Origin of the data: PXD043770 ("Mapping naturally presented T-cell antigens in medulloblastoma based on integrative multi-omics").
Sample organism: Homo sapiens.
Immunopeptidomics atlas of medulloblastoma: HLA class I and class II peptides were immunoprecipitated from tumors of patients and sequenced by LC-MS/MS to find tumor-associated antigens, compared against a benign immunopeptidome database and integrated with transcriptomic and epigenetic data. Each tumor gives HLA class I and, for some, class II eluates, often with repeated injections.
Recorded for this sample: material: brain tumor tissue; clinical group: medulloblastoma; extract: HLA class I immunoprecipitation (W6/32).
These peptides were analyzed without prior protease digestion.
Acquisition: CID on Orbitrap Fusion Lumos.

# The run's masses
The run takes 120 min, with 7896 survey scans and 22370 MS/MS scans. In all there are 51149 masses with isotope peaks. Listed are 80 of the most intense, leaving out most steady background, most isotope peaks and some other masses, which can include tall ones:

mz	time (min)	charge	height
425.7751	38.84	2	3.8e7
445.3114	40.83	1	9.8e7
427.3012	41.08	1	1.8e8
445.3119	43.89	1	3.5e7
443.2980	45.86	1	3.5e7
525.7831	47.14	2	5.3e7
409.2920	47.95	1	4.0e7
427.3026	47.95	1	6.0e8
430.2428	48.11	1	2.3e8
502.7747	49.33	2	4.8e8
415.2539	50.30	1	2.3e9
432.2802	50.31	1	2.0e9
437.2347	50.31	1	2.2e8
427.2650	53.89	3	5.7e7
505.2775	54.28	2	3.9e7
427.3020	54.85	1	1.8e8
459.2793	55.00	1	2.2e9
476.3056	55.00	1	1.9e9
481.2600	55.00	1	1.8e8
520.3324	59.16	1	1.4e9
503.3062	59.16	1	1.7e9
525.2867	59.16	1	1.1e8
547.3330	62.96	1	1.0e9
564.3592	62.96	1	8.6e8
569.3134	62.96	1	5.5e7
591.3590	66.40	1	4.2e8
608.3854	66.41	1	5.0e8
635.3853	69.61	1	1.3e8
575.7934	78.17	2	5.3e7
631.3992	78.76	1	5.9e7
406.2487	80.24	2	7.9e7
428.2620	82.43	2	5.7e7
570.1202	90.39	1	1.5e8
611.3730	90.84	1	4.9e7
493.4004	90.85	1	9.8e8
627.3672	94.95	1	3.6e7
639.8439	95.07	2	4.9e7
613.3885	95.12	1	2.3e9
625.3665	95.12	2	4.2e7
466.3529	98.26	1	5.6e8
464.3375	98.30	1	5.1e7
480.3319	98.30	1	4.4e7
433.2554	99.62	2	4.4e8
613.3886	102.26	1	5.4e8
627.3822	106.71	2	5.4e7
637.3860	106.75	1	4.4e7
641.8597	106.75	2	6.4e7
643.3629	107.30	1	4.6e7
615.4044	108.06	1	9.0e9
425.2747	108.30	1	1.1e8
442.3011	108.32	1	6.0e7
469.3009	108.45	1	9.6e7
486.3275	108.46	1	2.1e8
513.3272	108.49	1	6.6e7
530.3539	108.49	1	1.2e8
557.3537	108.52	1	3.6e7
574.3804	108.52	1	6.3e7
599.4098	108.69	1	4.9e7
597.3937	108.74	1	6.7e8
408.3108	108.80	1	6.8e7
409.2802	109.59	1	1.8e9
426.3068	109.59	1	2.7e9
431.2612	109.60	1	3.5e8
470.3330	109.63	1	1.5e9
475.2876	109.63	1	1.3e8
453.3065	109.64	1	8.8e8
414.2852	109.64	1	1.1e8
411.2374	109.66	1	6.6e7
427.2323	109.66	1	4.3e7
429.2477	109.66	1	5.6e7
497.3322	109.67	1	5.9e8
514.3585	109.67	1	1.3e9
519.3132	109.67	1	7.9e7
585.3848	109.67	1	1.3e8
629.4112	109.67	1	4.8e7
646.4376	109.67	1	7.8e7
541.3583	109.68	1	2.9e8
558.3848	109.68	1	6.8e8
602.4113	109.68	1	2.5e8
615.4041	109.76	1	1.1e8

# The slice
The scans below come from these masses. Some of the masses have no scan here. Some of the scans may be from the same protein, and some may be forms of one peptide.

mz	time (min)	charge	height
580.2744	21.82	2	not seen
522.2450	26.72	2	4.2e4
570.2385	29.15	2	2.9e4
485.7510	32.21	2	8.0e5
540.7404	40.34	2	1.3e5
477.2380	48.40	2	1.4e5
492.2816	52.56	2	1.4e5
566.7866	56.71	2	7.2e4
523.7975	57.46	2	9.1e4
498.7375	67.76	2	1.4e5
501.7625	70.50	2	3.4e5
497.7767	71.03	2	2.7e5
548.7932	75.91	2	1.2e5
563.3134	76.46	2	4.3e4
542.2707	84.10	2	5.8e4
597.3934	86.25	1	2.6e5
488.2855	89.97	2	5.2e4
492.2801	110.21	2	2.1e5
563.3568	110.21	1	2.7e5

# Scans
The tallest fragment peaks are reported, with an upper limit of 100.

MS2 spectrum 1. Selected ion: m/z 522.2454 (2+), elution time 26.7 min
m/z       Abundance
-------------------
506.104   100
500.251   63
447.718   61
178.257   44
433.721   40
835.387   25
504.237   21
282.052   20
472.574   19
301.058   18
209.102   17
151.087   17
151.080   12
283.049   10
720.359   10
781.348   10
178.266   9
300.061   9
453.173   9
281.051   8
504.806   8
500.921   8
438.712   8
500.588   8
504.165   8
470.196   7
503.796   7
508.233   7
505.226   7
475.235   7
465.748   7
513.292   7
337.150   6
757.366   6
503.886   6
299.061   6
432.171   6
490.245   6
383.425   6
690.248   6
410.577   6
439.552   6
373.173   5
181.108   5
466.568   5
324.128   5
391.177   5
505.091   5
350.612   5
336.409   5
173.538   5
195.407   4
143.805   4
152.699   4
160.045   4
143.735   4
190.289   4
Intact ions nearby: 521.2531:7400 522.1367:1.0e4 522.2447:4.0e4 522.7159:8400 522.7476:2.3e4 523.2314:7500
Peak labels: b8^2 447.718; y7 835.387; b2 209.102; y6 720.359; b7 781.348; b4 453.173; b8-H2O^2 438.712; int. DEK 373.173; a2 181.108; b3 324.128; b7^2 391.177
Interpretation: HADEKEALM, very high, 99%
From: Macrophage colony-stimulating factor 1 receptor (CSF1R, P07333)

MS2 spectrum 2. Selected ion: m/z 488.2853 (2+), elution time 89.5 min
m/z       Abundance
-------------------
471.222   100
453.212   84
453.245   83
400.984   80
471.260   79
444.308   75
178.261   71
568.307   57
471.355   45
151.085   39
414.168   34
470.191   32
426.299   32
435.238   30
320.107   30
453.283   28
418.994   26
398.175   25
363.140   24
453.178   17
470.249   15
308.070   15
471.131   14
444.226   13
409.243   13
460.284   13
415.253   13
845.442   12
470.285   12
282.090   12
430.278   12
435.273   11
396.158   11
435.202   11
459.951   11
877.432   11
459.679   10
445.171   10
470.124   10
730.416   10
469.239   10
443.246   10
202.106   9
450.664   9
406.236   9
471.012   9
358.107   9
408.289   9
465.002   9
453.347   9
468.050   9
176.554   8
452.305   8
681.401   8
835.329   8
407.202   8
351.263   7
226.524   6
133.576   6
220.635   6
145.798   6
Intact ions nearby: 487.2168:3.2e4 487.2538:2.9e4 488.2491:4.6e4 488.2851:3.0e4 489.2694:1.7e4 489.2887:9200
Peak labels: -
Interpretation: not identified

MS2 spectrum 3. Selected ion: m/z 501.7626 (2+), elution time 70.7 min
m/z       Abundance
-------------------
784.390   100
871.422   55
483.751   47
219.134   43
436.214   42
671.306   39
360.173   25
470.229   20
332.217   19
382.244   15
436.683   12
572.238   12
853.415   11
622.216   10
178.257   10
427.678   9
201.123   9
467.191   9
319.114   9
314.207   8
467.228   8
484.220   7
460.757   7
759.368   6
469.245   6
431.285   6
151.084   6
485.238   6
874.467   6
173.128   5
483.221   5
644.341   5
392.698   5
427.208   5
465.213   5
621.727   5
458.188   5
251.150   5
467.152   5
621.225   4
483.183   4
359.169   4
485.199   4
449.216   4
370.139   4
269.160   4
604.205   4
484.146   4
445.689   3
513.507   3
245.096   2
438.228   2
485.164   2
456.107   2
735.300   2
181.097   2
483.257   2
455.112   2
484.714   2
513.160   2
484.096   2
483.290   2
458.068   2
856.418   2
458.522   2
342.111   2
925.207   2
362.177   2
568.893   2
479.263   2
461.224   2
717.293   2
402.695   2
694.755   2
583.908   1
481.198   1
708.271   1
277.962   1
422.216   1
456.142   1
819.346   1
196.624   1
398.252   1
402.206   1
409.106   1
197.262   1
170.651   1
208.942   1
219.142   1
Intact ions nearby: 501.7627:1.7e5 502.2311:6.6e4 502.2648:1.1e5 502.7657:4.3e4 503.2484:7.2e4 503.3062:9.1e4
Peak labels: b7 784.390; b8 871.422; y2 219.134; b6 671.306; y3 332.217; b5 572.238; b8-H2O 853.415; y2-H2O 201.123; y3-H2O 314.207; y4 431.285; b2 245.096; b2-CH4SO 181.097
Interpretation: M[Oxidation]PEPTVLSL, very high, 99%
From: Mitochondrial import receptor subunit TOM7 homolog (TOMM7, Q9P0U1)
Another precursor seems to contribute: M[Oxidation]PDFDLHL, charge 2, m/z 502.23; its peaks: y2 269.160; y3 382.244; b5 622.216; y5 644.341; b6 735.300; y6 759.368; y7 856.418

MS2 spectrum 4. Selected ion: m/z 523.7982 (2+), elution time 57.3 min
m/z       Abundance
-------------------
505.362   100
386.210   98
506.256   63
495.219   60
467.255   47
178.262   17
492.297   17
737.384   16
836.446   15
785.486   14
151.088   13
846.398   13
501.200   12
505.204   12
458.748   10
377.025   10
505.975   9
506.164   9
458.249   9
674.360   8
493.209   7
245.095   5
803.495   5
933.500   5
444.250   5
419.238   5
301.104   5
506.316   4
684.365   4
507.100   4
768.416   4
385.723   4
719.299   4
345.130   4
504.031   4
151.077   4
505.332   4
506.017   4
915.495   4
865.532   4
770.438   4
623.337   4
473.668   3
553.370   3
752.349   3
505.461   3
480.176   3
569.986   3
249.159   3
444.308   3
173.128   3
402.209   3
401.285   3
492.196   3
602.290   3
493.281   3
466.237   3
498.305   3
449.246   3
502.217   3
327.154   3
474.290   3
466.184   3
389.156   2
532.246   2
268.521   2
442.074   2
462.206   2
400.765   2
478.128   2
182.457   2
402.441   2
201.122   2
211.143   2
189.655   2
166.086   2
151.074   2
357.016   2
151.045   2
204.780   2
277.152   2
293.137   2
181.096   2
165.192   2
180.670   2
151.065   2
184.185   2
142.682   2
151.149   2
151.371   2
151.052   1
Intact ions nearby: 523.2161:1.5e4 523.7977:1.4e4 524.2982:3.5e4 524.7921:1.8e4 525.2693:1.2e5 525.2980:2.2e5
Peak labels: y8^2 467.255; y6 737.384; y7 836.446; b8^2 458.249; y8 933.500; b7 768.416; b8 915.495; y5 623.337; b5-H2O 493.281; b8-H2O^2 449.246; b2 211.143
Interpretation: LPVNSKEFL, very high, 99%
From: CCAAT/enhancer-binding protein zeta (CEBPZ, Q03701)

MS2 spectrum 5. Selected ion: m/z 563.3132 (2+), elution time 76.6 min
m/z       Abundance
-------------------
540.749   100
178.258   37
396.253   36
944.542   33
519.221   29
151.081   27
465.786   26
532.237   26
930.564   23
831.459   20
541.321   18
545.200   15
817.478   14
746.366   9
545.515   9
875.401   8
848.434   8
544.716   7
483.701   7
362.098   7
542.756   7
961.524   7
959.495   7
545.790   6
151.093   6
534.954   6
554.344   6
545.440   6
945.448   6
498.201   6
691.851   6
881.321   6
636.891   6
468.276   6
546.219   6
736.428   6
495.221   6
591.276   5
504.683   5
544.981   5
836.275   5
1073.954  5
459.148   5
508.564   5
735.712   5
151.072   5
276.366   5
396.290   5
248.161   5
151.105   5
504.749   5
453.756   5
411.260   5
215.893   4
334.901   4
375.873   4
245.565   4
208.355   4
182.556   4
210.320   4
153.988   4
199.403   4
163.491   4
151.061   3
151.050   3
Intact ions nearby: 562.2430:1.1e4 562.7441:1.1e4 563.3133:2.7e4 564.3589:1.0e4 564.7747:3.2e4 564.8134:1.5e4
Peak labels: b8 944.542; b7 831.459; y7-NH3 848.434; y8-NH3 961.524; y6 736.428
Interpretation: FLEEALKLY, very low, 25%
From: Exocyst complex component 8 (EXOC8, Q8IYI6), if the peptide is right

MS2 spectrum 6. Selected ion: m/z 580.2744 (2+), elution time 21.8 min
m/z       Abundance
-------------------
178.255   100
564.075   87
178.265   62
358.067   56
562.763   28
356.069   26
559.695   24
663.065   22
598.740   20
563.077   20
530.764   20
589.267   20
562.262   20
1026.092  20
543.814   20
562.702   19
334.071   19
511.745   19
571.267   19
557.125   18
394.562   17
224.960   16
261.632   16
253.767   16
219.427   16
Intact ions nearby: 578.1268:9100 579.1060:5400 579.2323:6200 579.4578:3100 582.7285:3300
Peak labels: -
Interpretation: unassigned

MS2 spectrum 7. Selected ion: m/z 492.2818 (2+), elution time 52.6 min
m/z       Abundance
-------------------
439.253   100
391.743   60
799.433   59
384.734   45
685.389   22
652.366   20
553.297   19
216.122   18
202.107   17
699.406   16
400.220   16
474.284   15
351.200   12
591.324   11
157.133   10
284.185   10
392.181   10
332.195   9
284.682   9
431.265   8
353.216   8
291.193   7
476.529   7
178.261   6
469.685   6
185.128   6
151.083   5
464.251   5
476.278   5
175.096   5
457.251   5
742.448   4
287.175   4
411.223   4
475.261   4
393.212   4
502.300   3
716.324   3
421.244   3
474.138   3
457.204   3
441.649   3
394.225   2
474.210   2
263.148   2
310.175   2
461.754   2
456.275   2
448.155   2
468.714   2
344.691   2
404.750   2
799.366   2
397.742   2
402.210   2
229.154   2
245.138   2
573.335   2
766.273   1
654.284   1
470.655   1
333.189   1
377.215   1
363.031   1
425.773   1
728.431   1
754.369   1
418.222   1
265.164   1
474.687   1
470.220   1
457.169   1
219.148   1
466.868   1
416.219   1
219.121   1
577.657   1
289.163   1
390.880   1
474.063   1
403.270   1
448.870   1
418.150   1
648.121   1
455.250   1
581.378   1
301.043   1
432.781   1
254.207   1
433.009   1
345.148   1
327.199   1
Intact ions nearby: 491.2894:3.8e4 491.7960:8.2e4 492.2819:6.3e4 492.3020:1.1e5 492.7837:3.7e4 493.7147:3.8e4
Peak labels: y7 799.433; y6 652.366; y5 553.297; y7^2 400.220; a2 157.133; b3 332.195; b4 431.265; b2 185.128; y4-H2O 464.251; y3 411.223; y3-H2O 393.212; b5 502.300; y2 310.175; b6 573.335; a4 403.270
Interpretation: ALFVAATYK, very high, 99%
From: Dolichyl-diphosphooligosaccharide--protein glycosyltransferase subunit 2 (RPN2, P04844)

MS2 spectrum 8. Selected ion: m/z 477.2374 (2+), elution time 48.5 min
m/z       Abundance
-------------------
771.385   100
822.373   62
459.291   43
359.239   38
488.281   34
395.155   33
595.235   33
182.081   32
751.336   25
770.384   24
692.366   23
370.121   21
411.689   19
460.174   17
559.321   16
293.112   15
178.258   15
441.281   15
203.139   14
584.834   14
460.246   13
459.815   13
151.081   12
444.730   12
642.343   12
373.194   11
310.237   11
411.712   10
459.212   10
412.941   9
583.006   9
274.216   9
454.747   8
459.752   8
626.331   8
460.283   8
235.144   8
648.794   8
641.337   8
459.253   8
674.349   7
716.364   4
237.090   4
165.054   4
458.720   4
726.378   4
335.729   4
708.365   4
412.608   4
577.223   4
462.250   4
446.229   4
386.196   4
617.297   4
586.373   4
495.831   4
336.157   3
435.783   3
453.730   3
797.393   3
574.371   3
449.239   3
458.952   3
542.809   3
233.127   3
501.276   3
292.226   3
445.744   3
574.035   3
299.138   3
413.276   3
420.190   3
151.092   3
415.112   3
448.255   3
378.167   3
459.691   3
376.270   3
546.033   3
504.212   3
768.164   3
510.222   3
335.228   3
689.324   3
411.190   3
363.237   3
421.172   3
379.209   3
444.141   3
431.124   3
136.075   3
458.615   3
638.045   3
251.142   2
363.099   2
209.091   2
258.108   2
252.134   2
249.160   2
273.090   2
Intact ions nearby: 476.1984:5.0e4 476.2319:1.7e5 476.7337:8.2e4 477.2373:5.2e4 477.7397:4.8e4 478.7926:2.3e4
Peak labels: b8 822.373; y3 359.239; y4 488.281; b4 395.155; b6 595.235; b7 751.336; b8^2 411.689; y5 559.321; y2 203.139; y7^2 373.194; y6 674.349; b6-H2O 577.223; b2 209.091; int. ADA 258.108; a3 252.134
Interpretation: [Gln->pyro-Glu]-QPADAERAL, very high, 99%
From: Polyadenylate-binding protein 1 (PABPC1, P11940) (or a close relative)

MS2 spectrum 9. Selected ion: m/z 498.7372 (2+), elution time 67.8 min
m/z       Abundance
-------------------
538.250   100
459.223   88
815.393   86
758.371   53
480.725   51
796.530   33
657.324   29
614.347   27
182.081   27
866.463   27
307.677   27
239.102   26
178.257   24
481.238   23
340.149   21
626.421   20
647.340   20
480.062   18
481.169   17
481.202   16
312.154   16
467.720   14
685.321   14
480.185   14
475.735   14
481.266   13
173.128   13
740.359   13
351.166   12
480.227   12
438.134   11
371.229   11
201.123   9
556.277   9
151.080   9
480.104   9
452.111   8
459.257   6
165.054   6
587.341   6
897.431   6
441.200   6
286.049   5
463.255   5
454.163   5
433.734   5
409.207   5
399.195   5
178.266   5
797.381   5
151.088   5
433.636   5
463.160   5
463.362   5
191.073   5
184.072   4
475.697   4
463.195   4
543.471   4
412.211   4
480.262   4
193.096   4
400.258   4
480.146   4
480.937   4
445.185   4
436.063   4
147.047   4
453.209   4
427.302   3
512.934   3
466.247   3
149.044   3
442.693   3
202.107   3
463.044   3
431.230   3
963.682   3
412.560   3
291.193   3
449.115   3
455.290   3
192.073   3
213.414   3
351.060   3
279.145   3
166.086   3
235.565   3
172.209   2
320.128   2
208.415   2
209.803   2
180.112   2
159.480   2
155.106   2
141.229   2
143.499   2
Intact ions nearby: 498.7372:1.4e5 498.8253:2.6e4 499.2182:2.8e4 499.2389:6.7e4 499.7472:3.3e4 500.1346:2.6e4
Peak labels: y5 538.250; b4 459.223; b8 815.393; b7 758.371; b6 657.324; y1 182.081; y2 239.102; y3 340.149; b3 312.154; y6 685.321; b7-H2O 740.359; b5 556.277; y4 441.200; b8-H2O 797.381; a4 431.230
Interpretation: DPVFPTTGY, very high, 99%
From: Transmembrane protein 176B (TMEM176B, Q3YBM2)

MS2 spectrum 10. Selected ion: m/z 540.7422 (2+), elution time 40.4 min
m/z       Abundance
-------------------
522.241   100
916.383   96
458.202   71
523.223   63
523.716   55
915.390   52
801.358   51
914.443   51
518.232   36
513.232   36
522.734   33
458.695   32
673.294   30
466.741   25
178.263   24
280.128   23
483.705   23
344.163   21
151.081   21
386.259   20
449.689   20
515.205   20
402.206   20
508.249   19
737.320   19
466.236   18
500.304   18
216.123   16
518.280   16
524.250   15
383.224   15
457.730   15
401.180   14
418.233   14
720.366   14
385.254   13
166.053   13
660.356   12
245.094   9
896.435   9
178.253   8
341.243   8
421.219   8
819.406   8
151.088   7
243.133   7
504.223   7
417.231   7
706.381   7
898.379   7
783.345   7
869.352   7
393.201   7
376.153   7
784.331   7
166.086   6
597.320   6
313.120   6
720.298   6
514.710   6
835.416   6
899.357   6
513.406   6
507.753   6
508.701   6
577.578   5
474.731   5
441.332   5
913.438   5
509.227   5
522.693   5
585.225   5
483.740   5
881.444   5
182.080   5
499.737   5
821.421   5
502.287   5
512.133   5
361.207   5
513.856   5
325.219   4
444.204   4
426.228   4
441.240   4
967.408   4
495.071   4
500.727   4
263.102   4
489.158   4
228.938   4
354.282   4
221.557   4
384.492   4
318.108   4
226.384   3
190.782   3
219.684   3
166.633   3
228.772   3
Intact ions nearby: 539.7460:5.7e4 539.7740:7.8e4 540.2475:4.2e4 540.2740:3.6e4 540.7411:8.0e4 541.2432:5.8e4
Peak labels: b4 458.202; b8 915.390; b7 801.358; b6 673.294; y2 280.128; b3 344.163; y6 737.320; b2 245.094; b8-NH3 898.379; b7-H2O 783.345; b7-NH3 784.331; y1 166.086; y6-NH3 720.298; y2-NH3 263.102
Interpretation: M[Oxidation]PVNTNQNF, very high, 99%
From: SCY1-like protein 2 (SCYL2, Q6P3W7)

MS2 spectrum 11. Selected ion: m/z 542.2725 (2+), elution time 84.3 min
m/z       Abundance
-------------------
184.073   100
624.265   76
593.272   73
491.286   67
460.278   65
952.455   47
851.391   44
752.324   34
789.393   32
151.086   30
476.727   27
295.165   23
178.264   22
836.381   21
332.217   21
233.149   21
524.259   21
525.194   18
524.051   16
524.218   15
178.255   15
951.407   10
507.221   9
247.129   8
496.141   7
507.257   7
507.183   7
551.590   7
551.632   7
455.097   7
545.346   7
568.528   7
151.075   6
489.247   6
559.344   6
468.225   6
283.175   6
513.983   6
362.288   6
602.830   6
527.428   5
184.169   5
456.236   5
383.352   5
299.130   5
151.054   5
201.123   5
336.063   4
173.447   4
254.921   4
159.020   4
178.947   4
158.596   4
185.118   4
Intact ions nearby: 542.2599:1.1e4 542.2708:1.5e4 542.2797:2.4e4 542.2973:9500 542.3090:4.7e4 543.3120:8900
Peak labels: b5 624.265; y5 460.278; b8 851.391; b7 752.324; y8 789.393; y3 332.217; y2 233.149; b4 525.194; b4-H2O 507.183; y6 559.344
Interpretation: FFDDVGAVTL, very high, 99%
From: SCY1-like protein 2 (SCYL2, Q6P3W7)

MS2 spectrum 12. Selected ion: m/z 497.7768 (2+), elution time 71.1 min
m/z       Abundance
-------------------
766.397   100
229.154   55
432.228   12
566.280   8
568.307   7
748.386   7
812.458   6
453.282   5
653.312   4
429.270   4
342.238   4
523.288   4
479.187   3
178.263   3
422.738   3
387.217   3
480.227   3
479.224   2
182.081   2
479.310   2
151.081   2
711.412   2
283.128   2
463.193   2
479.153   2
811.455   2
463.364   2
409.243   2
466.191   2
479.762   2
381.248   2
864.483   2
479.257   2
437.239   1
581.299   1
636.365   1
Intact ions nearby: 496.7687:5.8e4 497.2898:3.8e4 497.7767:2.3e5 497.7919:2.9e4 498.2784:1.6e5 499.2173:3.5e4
Peak labels: b7 766.397; y2 229.154; b5 566.280; b7-H2O 748.386; b6 653.312; y4 429.270; y3 342.238; a4 409.243; b4 437.239
Interpretation: LPPEESLPL, very high, 99%
From: Putative hydrolase DDAH2 (DDAH2, O95865)

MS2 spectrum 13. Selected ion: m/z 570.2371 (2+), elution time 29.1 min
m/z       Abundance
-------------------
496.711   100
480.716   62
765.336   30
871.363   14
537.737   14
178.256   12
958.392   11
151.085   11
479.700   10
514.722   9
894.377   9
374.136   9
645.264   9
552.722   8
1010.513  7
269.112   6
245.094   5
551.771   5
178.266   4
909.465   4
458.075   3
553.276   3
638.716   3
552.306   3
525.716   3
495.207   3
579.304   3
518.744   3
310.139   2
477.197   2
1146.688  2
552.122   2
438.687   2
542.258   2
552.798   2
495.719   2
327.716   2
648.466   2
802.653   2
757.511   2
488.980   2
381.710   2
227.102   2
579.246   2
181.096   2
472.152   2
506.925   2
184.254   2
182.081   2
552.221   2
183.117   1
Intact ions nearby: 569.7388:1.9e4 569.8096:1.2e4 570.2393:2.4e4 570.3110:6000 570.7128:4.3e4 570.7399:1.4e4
Peak labels: b7 871.363; b8 958.392; b8^2 479.700; b5 645.264; y2 269.112; y4 495.207; y4-H2O 477.197; y1 182.081
Interpretation: RPM[Oxidation]DEPESY, high, 90%
From: Procollagen galactosyltransferase 2 (COLGALT2, Q8IYK4)

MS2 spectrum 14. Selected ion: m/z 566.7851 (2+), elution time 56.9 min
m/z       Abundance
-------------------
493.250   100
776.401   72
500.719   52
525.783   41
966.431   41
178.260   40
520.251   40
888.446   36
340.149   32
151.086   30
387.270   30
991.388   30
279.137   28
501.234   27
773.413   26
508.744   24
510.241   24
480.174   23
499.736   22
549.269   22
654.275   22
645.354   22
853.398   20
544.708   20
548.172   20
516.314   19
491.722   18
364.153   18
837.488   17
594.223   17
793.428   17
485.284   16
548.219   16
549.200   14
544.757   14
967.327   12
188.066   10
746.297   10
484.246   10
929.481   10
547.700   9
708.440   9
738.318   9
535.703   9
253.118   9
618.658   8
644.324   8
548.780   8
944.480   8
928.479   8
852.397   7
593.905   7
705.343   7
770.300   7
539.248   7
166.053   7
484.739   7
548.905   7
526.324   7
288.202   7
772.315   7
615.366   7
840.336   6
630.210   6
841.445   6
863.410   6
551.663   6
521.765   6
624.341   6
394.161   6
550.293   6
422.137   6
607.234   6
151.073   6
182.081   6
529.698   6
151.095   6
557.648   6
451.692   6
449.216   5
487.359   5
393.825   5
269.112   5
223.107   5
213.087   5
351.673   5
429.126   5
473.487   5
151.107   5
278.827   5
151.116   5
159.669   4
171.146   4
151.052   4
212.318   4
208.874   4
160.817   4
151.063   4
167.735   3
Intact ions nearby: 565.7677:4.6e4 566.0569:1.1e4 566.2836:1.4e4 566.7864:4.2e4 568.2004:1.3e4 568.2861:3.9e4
Peak labels: y8^2 493.250; y7 888.446; y3 387.270; b8^2 501.234; y6 773.413; y5 645.354; y4 516.314; b6 746.297; y8-H2O^2 484.246; y8-NH3^2 484.739; y2 288.202
Interpretation: FPDQEEVRL, very high, 99%
From: Thrombopoietin receptor (MPL, P40238)

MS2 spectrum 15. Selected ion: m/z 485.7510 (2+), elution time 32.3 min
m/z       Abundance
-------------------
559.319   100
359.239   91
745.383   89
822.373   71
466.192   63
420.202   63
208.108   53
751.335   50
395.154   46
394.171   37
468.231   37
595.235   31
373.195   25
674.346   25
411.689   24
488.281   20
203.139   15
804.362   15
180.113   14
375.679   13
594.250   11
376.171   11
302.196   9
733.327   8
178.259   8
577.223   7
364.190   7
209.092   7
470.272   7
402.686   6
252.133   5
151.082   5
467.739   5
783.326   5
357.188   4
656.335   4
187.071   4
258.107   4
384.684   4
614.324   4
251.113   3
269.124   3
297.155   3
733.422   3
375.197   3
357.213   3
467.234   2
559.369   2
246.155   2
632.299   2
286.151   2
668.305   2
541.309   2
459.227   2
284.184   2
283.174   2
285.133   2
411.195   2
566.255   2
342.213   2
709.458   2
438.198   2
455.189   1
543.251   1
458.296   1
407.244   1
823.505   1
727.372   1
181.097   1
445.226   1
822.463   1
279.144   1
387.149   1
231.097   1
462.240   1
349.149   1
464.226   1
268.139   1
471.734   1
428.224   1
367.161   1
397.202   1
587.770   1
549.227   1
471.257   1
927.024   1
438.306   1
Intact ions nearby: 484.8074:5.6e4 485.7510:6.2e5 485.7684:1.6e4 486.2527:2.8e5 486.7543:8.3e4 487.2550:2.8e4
Relative to scan 8, this peptide measures about 17.03 Da heavier. Recurring here: scan 8's y2, y3, y4, y5, y6 and y7^2. Shifted by that mass, divided by the ion's charge: scan 8's b8^2 to 420.202.
Peak labels: y5 559.319; y3 359.239; y7 745.383; b8-NH3 822.373; b5-NH3 466.192; b8^2 420.202; b2-H2O 208.108; b7-NH3 751.335; b4-NH3 395.154; b4-H2O 394.171; b6-NH3 595.235; y7^2 373.195; y6 674.346; b8-NH3^2 411.689; y4 488.281; y2 203.139; b7-H2O^2 375.679; b6-H2O 594.250; b7-NH3^2 376.171; y7-H2O^2 364.190; b2-NH3 209.092; y4-H2O 470.272; int. AER 357.188; y6-H2O 656.335; int. AD 187.071; int. ADA 258.107; b7^2 384.684; b3 297.155; int. ER 286.151; y5-H2O 541.309; b8-H2O^2 411.195; y3-NH3 342.213; y7-H2O 727.372; b3-H2O 279.144; int. ADAE 387.149; int. ER-H2O 268.139; int. AERA 428.224; y4-NH3 471.257
Interpretation: QPADAERAL, very high, 99%
From: Polyadenylate-binding protein 1 (PABPC1, P11940) (or a close relative)

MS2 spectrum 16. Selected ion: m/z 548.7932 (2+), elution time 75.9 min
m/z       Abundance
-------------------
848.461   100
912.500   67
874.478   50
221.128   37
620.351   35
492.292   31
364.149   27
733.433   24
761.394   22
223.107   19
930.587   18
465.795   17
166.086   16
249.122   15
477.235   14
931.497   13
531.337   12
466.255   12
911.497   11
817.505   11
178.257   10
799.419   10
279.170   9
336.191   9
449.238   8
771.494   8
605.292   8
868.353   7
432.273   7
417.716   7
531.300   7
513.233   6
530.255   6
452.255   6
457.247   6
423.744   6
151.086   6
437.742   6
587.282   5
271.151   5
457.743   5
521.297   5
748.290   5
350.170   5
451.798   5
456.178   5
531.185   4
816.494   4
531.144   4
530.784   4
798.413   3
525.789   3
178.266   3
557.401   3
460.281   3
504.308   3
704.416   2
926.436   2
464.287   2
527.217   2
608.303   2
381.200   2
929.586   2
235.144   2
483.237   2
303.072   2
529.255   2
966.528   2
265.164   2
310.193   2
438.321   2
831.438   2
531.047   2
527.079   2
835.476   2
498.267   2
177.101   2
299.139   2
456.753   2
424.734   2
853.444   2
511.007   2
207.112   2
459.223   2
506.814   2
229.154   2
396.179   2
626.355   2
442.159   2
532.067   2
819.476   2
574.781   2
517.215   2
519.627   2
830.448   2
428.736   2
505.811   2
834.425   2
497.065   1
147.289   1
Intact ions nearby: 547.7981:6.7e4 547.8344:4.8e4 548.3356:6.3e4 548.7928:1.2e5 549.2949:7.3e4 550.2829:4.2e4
Peak labels: y7 848.461; b7 874.478; a2 221.128; y5 620.351; y4 492.292; b3 364.149; y6 733.433; b6 761.394; y2 223.107; y1 166.086; b2 249.122; b4 477.235; b8 931.497; b8^2 466.255; y3 336.191; a4 449.238; b5 605.292; b8-H2O^2 457.247; b7^2 437.742; b5-H2O 587.282; b8-NH3^2 457.743; b6^2 381.200; y7-NH3 831.438; y8^2 498.267; y7^2 424.734; b4-H2O 459.223; y7-H2O 830.448; b7-H2O^2 428.736
Interpretation: TFDLQRIGF, very high, 99%
From: Dolichyl-diphosphooligosaccharide--protein glycosyltransferase subunit TUSC3 (TUSC3, Q13454)

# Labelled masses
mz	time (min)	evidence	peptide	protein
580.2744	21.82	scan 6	unlabelled	-
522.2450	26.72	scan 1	HADEKEALM	CSF1R
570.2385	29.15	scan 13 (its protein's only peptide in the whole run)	RPM[Oxidation]DEPESY	COLGALT2 (rests on one peptide)
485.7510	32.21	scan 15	QPADAERAL	PABPC1 (or a close relative)
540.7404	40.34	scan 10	M[Oxidation]PVNTNQNF	SCYL2
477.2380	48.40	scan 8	[Gln->pyro-Glu]-QPADAERAL	PABPC1 (or a close relative)
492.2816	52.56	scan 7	ALFVAATYK	RPN2
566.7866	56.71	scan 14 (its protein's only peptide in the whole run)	FPDQEEVRL	MPL (rests on one peptide)
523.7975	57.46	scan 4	LPVNSKEFL	CEBPZ
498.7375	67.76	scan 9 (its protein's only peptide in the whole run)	DPVFPTTGY	TMEM176B (rests on one peptide)
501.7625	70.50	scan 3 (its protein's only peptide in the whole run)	M[Oxidation]PEPTVLSL	TOMM7 (rests on one peptide)
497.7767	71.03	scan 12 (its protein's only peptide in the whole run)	LPPEESLPL	DDAH2 (rests on one peptide)
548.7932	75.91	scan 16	TFDLQRIGF	TUSC3
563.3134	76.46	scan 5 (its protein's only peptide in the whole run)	FLEEALKLY (only a guess)	EXOC8, if the peptide is right (rests on one peptide)
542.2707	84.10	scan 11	FFDDVGAVTL	SCYL2
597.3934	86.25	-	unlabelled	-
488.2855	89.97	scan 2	unlabelled	-
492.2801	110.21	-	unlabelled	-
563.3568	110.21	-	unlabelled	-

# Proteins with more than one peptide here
- Scans 10 and 11: 2 peptides of SCY1-like protein 2 (SCYL2, Q6P3W7). These scans cover residues 326-335 and 786-794 of its 929 residues.